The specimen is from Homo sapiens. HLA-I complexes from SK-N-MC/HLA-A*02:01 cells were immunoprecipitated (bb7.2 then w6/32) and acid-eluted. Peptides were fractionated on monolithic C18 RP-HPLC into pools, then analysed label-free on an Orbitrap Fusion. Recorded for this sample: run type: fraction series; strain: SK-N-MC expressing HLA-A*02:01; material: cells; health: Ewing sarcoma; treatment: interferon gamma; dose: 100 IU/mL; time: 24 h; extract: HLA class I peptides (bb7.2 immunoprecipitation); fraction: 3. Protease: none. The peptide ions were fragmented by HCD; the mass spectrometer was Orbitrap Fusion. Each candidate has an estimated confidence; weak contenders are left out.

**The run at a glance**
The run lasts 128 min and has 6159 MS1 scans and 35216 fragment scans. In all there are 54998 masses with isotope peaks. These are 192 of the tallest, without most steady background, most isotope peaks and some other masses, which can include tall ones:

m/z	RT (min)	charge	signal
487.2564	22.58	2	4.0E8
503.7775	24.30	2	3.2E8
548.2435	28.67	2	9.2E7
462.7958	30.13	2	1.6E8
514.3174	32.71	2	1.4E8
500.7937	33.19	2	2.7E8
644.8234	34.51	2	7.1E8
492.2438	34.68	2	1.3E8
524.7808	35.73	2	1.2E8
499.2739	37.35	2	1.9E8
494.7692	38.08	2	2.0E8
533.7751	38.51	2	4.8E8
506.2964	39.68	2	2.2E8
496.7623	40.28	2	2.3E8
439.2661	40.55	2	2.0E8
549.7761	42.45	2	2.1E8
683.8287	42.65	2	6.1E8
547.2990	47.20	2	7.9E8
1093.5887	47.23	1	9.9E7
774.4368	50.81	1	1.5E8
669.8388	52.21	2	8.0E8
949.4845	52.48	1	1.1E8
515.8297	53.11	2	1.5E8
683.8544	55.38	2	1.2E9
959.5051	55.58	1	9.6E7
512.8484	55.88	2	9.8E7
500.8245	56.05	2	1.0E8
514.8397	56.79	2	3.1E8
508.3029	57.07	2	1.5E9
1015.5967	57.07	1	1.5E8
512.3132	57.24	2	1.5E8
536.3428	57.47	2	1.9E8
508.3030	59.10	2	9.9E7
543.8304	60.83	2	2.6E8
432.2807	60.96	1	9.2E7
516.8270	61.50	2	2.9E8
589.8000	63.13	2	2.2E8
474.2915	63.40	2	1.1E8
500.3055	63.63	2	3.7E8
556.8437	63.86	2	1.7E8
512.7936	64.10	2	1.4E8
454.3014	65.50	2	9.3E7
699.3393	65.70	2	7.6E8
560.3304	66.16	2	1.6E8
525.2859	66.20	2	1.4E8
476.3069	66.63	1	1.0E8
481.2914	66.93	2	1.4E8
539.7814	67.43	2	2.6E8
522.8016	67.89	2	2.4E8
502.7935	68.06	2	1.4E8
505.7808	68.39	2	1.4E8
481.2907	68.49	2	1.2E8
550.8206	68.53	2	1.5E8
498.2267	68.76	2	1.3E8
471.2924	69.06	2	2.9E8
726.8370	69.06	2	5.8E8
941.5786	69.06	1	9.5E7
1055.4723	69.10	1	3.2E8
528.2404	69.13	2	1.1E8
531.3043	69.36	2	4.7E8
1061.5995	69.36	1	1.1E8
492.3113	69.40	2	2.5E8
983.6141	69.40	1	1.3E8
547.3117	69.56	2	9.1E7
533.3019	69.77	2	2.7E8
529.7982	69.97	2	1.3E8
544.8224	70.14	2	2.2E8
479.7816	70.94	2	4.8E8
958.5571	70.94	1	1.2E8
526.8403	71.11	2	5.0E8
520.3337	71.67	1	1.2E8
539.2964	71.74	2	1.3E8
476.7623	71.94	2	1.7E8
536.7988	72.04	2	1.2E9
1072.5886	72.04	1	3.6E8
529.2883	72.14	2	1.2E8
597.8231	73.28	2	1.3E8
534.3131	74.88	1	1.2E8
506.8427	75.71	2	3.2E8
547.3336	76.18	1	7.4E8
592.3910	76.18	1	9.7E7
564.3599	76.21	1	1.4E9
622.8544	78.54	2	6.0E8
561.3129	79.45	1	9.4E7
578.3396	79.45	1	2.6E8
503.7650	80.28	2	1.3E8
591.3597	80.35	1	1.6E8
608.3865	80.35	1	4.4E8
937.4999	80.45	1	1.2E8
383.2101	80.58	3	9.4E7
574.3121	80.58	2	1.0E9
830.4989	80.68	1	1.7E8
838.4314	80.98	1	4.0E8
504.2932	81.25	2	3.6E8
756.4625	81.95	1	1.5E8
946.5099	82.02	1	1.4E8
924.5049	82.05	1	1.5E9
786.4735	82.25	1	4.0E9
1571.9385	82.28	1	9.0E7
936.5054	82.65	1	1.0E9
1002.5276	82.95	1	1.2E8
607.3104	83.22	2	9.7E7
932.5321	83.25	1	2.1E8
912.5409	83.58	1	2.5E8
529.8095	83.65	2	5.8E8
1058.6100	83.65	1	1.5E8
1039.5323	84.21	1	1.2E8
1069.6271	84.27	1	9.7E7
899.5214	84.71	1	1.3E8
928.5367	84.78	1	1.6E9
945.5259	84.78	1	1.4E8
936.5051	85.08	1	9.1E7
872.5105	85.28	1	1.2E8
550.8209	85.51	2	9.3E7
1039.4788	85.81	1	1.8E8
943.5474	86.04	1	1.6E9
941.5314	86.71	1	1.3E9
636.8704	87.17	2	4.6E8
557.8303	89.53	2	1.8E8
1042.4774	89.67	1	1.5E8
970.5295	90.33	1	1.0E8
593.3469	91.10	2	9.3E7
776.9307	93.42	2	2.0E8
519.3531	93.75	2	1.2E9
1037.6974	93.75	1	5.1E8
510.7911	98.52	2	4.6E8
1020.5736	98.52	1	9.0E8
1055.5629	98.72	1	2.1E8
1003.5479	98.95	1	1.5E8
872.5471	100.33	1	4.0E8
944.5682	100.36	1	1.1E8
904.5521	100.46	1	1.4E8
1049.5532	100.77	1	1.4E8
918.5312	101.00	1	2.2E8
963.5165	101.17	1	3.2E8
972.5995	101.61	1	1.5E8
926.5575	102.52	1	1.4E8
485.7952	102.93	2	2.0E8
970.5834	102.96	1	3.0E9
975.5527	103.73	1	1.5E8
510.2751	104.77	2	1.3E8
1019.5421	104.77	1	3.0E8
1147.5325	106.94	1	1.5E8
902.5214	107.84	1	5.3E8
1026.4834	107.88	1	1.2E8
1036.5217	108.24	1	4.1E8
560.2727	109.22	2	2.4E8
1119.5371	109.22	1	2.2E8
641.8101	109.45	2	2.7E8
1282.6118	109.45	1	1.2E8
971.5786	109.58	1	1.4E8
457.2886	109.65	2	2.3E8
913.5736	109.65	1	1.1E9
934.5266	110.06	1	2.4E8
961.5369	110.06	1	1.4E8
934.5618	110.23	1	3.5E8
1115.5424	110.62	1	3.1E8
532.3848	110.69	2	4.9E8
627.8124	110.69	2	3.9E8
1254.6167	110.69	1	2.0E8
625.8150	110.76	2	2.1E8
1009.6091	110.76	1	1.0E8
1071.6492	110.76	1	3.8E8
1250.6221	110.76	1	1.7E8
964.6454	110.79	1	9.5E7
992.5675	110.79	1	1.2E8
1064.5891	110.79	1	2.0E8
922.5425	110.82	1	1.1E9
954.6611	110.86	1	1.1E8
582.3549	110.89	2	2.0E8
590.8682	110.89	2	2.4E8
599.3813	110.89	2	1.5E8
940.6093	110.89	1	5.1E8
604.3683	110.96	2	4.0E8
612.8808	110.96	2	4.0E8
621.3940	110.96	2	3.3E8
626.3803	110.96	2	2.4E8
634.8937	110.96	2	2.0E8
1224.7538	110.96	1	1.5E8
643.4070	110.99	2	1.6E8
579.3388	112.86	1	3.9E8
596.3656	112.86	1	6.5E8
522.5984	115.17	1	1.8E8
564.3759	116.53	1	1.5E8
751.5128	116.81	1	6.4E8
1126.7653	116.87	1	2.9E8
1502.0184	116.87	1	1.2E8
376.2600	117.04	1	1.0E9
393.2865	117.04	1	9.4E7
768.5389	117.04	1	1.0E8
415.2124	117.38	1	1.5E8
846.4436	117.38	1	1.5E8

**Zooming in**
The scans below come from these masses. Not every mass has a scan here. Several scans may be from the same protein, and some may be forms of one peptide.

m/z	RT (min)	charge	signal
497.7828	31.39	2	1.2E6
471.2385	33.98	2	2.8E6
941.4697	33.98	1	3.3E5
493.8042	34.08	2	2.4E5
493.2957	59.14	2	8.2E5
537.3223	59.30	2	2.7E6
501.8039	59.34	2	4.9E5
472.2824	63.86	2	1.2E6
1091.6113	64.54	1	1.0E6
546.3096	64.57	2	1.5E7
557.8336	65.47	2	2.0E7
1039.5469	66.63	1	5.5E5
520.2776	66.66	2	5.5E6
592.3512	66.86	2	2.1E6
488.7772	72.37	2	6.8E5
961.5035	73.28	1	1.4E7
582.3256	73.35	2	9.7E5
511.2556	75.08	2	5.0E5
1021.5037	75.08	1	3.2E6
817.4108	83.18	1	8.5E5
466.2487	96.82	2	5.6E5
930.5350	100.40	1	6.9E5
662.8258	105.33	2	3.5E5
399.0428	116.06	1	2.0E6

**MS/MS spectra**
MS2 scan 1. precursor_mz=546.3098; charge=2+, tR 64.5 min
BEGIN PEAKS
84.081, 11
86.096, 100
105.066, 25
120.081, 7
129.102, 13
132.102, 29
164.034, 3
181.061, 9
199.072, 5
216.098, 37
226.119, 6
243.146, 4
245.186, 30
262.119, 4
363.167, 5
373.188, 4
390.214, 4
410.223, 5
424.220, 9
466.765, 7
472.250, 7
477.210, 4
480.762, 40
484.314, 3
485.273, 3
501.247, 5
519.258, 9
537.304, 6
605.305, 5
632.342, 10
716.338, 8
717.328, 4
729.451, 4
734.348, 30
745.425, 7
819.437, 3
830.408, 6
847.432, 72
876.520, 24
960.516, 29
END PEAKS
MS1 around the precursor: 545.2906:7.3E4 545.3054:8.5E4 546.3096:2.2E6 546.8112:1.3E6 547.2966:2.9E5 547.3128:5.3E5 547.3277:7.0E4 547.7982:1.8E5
Peak identities: immonium L/I (86.096), b7 (847.432), b8^2 (480.762), b2 (216.098), b6 (734.348), y2 (245.186), b8 (960.516), y1 (132.102), y7 (876.520), immonium K-NH3 (84.081), b7^2 (424.220), int. FNKE (519.258), b6-H2O (716.338), immonium F (120.081), b8-NH3^2 (472.250), precursor-H2O^2 (537.304), b7-NH3 (830.408), b3 (363.167), b5 (605.305), b2-NH3 (199.072), int. FNK (390.214), y6 (729.451), int. NK (243.146), b6-NH3 (717.328), b4 (477.210), int. FN (262.119), a7 (819.437), int. KEIL (484.314), int. NKEI (485.273)
Peptide: SQFNKEILL (prob. 0.99)
Protein: Signal transducer and activator of transcription 6 (STAT6, P42226)

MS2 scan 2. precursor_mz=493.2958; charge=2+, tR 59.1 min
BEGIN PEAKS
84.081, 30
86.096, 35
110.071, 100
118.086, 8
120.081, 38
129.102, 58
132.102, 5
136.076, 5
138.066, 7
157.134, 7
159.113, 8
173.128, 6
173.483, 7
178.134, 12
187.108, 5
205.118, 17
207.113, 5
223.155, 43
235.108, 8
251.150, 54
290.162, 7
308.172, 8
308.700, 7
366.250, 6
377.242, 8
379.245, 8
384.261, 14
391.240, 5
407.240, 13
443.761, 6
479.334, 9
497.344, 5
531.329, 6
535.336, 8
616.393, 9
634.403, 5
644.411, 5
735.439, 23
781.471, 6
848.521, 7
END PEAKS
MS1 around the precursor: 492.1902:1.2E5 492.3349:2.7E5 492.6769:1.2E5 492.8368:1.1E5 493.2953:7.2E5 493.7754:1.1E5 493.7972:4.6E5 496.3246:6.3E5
Peak identities: immonium H (110.071), b2 (251.150), a2 (223.155), immonium F (120.081), immonium L/I (86.096), immonium K-NH3 (84.081), y7 (735.439), y2 (205.118), int. GVKV (384.261), b4 (407.240), b6-H2O (616.393), b5 (535.336), y1 (118.086), int. FS (235.108), a4 (379.245), b3 (308.172), y8 (848.521), b3-H2O (290.162), b6-H2O^2 (308.700), b7 (781.471), int. FS-CO (207.113), b7^2 (391.240), y2-H2O (187.108), b6 (634.403)
Peptide: HLGVKVFSV (prob. 0.99)
Protein: Collagen alpha-1(VI) chain (COL6A1, P12109)

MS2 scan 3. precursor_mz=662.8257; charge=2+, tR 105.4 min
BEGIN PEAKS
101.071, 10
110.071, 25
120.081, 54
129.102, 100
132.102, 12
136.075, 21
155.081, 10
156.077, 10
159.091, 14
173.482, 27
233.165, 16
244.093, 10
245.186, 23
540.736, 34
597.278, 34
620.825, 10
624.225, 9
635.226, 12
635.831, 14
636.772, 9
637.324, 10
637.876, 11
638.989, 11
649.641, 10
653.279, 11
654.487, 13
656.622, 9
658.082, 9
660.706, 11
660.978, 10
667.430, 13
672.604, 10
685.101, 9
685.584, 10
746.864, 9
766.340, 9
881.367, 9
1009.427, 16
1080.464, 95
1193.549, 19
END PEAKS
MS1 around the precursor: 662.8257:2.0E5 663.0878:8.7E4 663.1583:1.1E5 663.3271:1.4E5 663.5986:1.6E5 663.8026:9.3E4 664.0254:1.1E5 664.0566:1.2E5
Peak identities: b10 (1080.464), immonium F (120.081), y2 (245.186), b11 (1193.549), a2 (233.165), b9 (1009.427), y1 (132.102), int. GGE (244.093), immonium Q (101.071), b7 (766.340), b8 (881.367)
Peptide: FLGGEDFDQALL (prob. 0.90)
Protein: Stress-70 protein, mitochondrial (HSPA9, P38646)

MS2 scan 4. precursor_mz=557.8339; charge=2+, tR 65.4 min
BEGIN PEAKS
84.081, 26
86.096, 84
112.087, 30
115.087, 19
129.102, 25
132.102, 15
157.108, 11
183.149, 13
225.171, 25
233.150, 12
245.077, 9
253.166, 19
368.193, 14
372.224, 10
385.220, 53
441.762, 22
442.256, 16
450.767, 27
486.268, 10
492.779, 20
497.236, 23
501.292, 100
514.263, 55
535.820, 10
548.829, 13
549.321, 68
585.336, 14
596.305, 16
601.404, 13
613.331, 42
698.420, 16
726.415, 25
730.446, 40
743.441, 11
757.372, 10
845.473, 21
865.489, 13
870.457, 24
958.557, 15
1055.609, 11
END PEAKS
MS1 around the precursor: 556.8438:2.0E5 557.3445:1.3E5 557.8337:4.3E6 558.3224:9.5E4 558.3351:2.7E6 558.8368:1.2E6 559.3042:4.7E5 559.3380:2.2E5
Peak identities: immonium L/I (86.096), precursor-NH3^2 (549.321), b4 (514.263), b3 (385.220), b5 (613.331), y6 (730.446), immonium R-NH3 (112.087), b6 (726.415), b4-NH3 (497.236), b7^2 (441.762), y7 (845.473), b2-NH3 (253.166), b5-NH3 (596.305), a6 (698.420), y8 (958.557), y1 (132.102), a5 (585.336), b3-NH3 (368.193), y5 (601.404), precursor-H2O^2 (548.829), b7-NH3 (865.489), y2 (233.150), a4 (486.268), y3-NH3 (372.224), int. DE (245.077)
Peptide: RLDEVLRTL (prob. 0.99)
Protein: Signal transducer and activator of transcription 6 (STAT6, P42226)

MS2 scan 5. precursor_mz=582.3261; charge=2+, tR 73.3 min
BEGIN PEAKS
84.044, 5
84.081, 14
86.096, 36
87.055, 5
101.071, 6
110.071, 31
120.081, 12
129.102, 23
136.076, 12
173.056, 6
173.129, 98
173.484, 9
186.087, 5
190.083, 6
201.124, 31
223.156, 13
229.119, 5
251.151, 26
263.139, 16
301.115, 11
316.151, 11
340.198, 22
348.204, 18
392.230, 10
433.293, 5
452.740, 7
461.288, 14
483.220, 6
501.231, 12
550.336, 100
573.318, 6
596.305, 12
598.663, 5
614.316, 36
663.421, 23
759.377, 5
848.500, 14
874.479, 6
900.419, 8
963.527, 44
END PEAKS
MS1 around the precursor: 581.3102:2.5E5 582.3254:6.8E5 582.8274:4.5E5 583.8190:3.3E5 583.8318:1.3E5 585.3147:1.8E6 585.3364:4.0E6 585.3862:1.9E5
Peak identities: y5 (550.336), a2 (173.129), y9 (963.527), immonium L/I (86.096), b6 (614.316), immonium H (110.071), b2 (201.124), int. LH (251.151), y6 (663.421), y3 (340.198), int. PLH (348.204), int. IPLH (461.288), y8 (848.500), int. LH-CO (223.156), b6-H2O (596.305), b5 (501.231), int. DGQ (301.115), b3 (316.151), precursor-H2O^2 (573.318), b5-H2O (483.220), immonium Q (101.071), int. DG (173.056), immonium Q-NH3 (84.044), int. LD (229.119), int. GQ (186.087)
Peptide: SLDGQIPLHLA (prob. 0.99)
Protein: Caskin-2 (CASKIN2, Q8WXE0)

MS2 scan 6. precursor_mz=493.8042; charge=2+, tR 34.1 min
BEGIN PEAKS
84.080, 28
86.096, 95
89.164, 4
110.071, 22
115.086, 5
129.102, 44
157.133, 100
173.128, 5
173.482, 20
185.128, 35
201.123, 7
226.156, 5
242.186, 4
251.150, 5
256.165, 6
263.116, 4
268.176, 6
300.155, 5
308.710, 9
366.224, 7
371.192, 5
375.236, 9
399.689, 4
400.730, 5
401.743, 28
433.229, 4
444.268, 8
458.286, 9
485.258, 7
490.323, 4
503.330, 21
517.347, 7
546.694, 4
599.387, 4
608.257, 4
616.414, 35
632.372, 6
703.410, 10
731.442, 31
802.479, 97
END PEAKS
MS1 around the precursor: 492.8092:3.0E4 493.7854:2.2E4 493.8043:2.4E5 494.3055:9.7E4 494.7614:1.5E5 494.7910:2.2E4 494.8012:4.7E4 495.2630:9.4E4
Peak identities: a2 (157.133), y7 (802.479), immonium L/I (86.096), b2 (185.128), y5 (616.414), y6 (731.442), immonium K-NH3 (84.080), y7^2 (401.743), y4 (503.330), y3 (375.236), y5^2 (308.710), y8^2 (458.286), y2-H2O (201.123), y6^2 (366.224), b3 (256.165), int. IAD (300.155), b4 (371.192), int. IK (242.186), y5-NH3 (599.387)
Peptide: AIADIKRTV (prob. 0.99)
Protein: Symplekin (SYMPK, Q92797)

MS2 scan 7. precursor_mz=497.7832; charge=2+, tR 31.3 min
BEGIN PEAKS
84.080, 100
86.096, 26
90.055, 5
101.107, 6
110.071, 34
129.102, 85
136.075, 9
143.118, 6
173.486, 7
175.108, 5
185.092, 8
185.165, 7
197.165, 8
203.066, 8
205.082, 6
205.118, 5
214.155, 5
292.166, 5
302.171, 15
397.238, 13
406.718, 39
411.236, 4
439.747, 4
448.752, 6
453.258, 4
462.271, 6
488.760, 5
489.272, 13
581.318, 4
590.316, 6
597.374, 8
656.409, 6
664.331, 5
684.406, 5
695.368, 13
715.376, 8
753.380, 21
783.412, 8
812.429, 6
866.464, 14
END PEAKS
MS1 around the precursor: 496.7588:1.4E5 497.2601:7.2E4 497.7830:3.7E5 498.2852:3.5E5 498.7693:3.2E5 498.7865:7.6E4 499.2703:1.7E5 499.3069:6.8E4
Peak identities: immonium K-NH3 (84.080), immonium L/I (86.096), y7 (753.380), y8 (866.464), precursor-NH3^2 (489.272), immonium Y (136.075), y6 (590.316), a1 (101.107), int. LYKG (462.271), y2 (205.082), y1 (90.055), b8^2 (453.258)
Peptide: KLYKGLSDA (prob. 0.98)
Protein: Mediator of RNA polymerase II transcription subunit 1 (MED1, Q15648)

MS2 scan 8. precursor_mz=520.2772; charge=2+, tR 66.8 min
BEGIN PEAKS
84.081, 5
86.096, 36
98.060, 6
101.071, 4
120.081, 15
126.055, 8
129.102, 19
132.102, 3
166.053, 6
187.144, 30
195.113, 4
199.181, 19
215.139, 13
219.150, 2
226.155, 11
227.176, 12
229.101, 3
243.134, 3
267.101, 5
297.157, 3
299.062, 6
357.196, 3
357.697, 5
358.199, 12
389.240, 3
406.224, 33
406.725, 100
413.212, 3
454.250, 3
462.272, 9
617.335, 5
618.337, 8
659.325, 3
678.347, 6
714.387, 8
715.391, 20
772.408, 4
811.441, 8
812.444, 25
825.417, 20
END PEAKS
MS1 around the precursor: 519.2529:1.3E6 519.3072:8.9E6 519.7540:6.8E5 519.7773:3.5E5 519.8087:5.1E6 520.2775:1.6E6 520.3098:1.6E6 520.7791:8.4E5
Peak identities: immonium L/I (86.096), a2 (187.144), y7 (825.417), immonium F (120.081), b2 (215.139), y4 (462.272), y6 (678.347), immonium K-NH3 (84.081), y7^2 (413.212)
Peptide: TLFSEPKFA (prob. 0.90)
Protein: Uncharacterized protein C1orf198 (C1orf198, Q9H425)

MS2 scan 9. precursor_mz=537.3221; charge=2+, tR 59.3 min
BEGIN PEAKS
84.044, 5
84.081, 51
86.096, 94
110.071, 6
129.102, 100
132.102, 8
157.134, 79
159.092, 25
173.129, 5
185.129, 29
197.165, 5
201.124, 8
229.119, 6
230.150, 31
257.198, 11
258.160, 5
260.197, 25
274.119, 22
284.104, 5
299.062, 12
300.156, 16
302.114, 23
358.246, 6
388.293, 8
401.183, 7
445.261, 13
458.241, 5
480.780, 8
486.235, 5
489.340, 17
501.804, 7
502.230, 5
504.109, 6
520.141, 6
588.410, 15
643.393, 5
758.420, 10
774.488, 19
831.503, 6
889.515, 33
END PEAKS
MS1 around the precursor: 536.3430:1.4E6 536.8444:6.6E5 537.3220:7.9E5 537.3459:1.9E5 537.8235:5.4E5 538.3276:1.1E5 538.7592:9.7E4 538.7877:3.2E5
Peak identities: immonium L/I (86.096), a2 (157.134), immonium K-NH3 (84.081), y7 (889.515), int. TK (230.150), b2 (185.129), y2 (260.197), immonium W (159.092), int. DW (302.114), int. DW-CO (274.119), y6 (774.488), y4 (489.340), b3 (300.156), y5 (588.410), y7^2 (445.261), int. KK (257.198), y1 (132.102), y3 (388.293), int. VT (201.124), int. DWV (401.183), y8^2 (501.804), int. LD (229.119), int. TKK (358.246), int. VT-CO (173.129), int. DWVT (502.230), a4 (458.241), b4 (486.235)
Peptide: ALDWVTKKL (prob. 0.99)
Protein: WD repeat-containing protein 46 (WDR46, O15213)

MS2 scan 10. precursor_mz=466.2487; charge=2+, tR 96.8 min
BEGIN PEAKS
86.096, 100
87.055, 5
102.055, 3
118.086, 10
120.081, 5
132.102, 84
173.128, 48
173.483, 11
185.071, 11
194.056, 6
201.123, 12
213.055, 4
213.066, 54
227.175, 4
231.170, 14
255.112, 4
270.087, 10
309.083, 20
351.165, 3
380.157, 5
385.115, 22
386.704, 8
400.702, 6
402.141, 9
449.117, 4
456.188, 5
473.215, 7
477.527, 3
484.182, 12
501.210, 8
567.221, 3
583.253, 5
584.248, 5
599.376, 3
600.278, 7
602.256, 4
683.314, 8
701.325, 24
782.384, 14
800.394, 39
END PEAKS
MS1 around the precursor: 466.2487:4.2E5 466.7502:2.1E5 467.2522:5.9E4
Peak identities: none made
Peptide: unassigned

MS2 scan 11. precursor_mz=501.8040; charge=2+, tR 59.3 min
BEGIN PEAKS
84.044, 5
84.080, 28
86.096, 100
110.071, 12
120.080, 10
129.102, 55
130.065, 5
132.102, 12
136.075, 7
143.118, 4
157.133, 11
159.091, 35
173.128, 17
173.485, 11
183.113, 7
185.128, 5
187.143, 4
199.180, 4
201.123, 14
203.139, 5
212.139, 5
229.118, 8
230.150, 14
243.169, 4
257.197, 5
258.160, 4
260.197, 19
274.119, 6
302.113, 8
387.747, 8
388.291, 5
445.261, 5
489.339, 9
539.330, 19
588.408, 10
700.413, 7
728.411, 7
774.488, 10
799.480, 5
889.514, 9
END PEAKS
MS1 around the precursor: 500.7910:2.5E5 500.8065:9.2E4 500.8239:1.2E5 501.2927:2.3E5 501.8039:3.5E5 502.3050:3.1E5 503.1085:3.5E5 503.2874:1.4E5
Relative to scan 9, the neutral mass is about 71.04 Da lighter. The peaks in common include that scan's y1, y2, y3, y4, y5, y6, y7 and y7^2. Moved by the same mass: scan 9's b3 to 229.118 (b2 here).
Peak identities: immonium L/I (86.096), immonium W (159.091), immonium K-NH3 (84.080), y2 (260.197), int. TK (230.150), a2 (201.123), y1 (132.102), y5 (588.408), y6 (774.488), y7 (889.514), y4 (489.339), y6^2 (387.747), int. DW (302.113), b2 (229.118), int. DW-CO (274.119), y7^2 (445.261), int. KK (257.197), int. TK-H2O (212.139), y3 (388.291), y2-NH3 (243.169)
Peptide: LDWVTKKL (prob. 0.99)
Protein: WD repeat-containing protein 46 (WDR46, O15213)

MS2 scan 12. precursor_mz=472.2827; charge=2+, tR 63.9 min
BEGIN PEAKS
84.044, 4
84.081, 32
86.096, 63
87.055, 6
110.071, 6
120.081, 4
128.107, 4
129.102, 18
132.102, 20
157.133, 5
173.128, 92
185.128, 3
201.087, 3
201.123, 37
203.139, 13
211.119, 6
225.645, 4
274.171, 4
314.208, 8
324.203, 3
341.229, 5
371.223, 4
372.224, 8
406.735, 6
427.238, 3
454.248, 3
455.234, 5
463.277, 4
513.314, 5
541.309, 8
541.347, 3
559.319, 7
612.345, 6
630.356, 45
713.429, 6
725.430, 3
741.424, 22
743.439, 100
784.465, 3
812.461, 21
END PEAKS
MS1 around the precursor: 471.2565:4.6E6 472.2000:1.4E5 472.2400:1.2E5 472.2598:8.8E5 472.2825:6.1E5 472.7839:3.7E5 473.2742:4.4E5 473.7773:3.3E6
Peak identities: y7 (743.439), a2 (173.128), immonium L/I (86.096), y6 (630.356), b2 (201.123), b7 (741.424), b8 (812.461), y1 (132.102), y2 (203.139), y7^2 (372.224), y5-H2O (541.309), b3 (314.208), y5 (559.319), a7 (713.429), y6-H2O (612.345), b8^2 (406.735), int. LAR (341.229), precursor-H2O^2 (463.277), immonium E-H2O (84.044), a8 (784.465), y7-H2O (725.430), b5 (541.347), y2-H2O (185.128), int. AE (201.087)
Peptide: SLLARAEAL (prob. 0.99)
Protein: POU domain, class 4, transcription factor 2 (POU4F2, Q12837) (or a close relative)

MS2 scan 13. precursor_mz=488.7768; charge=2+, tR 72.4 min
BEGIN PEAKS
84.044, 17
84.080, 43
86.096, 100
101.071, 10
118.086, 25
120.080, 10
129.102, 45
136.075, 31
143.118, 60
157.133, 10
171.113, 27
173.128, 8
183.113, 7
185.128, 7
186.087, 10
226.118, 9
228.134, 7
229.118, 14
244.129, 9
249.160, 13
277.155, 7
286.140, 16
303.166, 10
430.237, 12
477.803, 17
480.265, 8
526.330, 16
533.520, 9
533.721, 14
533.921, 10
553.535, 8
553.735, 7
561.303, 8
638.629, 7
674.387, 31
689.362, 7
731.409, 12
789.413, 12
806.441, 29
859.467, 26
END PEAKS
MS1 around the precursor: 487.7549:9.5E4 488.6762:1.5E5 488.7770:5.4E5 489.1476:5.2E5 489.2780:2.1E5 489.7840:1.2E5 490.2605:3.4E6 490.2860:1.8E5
Peak identities: immonium L/I (86.096), a2 (143.118), immonium K-NH3 (84.080), b6 (674.387), y7 (806.441), b2 (171.113), b8 (859.467), y1 (118.086), immonium Q-NH3 (84.044), b3 (286.140), y2-NH3 (229.118), b8^2 (430.237), y7-NH3 (789.413), b7 (731.409), immonium F (120.080), immonium Q (101.071), int. GQ (186.087), y3 (303.166), int. DK (244.129), b5 (561.303), precursor-NH3^2 (480.265), y2-H2O (228.134)
Peptide: GLDKFLGQV (prob. 0.99)
Protein: Rab11 family-interacting protein 2 (RAB11FIP2, Q7L804)

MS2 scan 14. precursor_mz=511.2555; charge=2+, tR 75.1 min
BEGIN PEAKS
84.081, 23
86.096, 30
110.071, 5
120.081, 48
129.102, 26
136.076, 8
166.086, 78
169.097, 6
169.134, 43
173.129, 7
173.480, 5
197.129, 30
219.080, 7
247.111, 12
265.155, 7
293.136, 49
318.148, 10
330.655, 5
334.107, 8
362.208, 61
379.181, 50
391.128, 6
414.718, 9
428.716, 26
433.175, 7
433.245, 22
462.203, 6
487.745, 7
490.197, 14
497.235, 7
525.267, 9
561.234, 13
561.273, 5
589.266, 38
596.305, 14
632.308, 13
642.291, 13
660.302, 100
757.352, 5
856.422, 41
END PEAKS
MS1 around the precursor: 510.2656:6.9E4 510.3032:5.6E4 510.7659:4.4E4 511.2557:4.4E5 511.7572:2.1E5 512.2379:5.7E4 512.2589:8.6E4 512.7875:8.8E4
Peak identities: b7 (660.302), y1 (166.086), y3 (362.208), immonium F (120.081), int. PV-CO (169.134), b9 (856.422), b6 (589.266), int. PV (197.129), y4 (433.245), b5 (490.197), b7-CH4SO (596.305), b7-H2O (642.291), a7 (632.308), b2 (247.111), b3 (318.148), b6-CH4SO (525.267), int. M[Oxidation]AD (334.107), y2 (265.155), int. M[Oxidation]A (219.080), b4 (433.175), a5 (462.203), int. AP (169.097), int. M[Oxidation]ADG (391.128), b8 (757.352), a6 (561.273)
Peptide: VM[Oxidation]ADGVAPVF (prob. 0.99)
Protein: WW domain-binding protein 4 (WBP4, O75554)

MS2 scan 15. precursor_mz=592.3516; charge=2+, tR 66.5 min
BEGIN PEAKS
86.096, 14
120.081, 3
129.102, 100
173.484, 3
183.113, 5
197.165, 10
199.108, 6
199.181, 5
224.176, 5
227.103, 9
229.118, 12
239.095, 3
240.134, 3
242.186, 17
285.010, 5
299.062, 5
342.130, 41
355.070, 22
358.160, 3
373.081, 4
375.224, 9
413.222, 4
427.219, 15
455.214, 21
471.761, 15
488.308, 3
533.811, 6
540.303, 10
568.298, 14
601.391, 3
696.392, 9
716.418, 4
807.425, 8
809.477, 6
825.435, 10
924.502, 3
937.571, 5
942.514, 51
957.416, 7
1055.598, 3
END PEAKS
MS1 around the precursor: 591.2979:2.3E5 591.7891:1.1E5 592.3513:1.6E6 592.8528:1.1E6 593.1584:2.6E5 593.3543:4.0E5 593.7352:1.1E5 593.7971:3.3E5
Peak identities: y8 (942.514), int. PED (342.130), int. IPED (455.214), b2 (242.186), y8^2 (471.761), immonium L/I (86.096), int. PEDIL (568.298), y2-H2O (229.118), b6 (696.392), y3 (375.224), b7 (809.477), b9^2 (533.811), b2-H2O (224.176), b8 (937.571), y6 (716.418), y4 (488.308), y8-H2O (924.502), y9 (1055.598), int. EDI (358.160), y5 (601.391)
Peptide: KIPEDILKEV (prob. 0.99)
Protein: Golgi-resident adenosine 3',5'-bisphosphate 3'-phosphatase (BPNT2, Q9NX62)

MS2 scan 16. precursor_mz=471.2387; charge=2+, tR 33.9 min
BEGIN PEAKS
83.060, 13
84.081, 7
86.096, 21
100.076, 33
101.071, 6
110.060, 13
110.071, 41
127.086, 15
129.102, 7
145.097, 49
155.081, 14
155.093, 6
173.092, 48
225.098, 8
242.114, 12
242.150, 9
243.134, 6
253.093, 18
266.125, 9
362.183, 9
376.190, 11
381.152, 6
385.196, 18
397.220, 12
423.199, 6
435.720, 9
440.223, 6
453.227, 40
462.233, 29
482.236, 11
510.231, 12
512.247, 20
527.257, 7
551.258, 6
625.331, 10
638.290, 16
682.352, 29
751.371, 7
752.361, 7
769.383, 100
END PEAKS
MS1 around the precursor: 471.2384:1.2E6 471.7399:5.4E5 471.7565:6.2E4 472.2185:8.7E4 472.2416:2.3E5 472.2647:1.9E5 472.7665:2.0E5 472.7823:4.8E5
Peak identities: y7 (769.383), a2 (145.097), b2 (173.092), immonium H (110.071), precursor-H2O^2 (462.233), y6 (682.352), immonium L/I (86.096), y4 (512.247), y7^2 (385.196), int. DH (253.093), b2-H2O (155.081), y3 (397.220), b3-H2O (242.114), y7-H2O^2 (376.190), y5 (625.331), y2-H2O (242.150), y8^2 (435.720), int. HQ (266.125), int. DH-CO (225.098), y7-NH3 (752.361), y7-H2O (751.371), int. GLDH (423.199), y2-NH3 (243.134), int. DHQ (381.152), immonium Q (101.071)
Peptide: ATSGLDHQL (prob. 0.99)
Protein: WD repeat-containing protein 46 (WDR46, O15213)

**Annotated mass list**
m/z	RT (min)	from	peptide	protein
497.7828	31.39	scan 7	KLYKGLSDA	MED1
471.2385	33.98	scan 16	ATSGLDHQL	WDR46
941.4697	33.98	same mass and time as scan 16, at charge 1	ATSGLDHQL	WDR46
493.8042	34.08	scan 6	AIADIKRTV	SYMPK
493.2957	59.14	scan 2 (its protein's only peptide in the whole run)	HLGVKVFSV	COL6A1 (rests on one peptide)
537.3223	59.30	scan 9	ALDWVTKKL	WDR46
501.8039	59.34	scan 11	LDWVTKKL	WDR46
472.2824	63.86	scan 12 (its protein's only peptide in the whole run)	SLLARAEAL	POU4F2 (or a close relative) (rests on one peptide)
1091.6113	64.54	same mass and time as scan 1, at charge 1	SQFNKEILL	STAT6
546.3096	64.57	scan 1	SQFNKEILL	STAT6
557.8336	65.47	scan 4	RLDEVLRTL	STAT6
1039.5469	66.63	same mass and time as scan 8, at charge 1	TLFSEPKFA	C1orf198
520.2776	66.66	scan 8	TLFSEPKFA	C1orf198
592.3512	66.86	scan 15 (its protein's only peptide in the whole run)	KIPEDILKEV	BPNT2 (rests on one peptide)
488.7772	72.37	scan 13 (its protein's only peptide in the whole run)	GLDKFLGQV	RAB11FIP2 (rests on one peptide)
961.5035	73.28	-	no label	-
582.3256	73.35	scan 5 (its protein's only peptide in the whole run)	SLDGQIPLHLA	CASKIN2 (rests on one peptide)
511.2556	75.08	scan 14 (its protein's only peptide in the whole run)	VM[Oxidation]ADGVAPVF	WBP4 (rests on one peptide)
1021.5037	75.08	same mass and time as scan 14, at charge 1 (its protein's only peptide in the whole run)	VM[Oxidation]ADGVAPVF	WBP4 (rests on one peptide)
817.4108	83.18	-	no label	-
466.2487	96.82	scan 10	no label	-
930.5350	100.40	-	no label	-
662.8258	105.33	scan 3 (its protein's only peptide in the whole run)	FLGGEDFDQALL	HSPA9 (rests on one peptide)
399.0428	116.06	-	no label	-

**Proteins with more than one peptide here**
- Scans 1 and 4: 2 peptides of Signal transducer and activator of transcription 6 (STAT6, P42226). These scans cover residues 260-268 and 500-508 of its 847 residues.
- Scans 9, 11 and 16: 3 peptides of WD repeat-containing protein 46 (WDR46, O15213). These scans cover residues 221-229 and 375-383 of its 610 residues.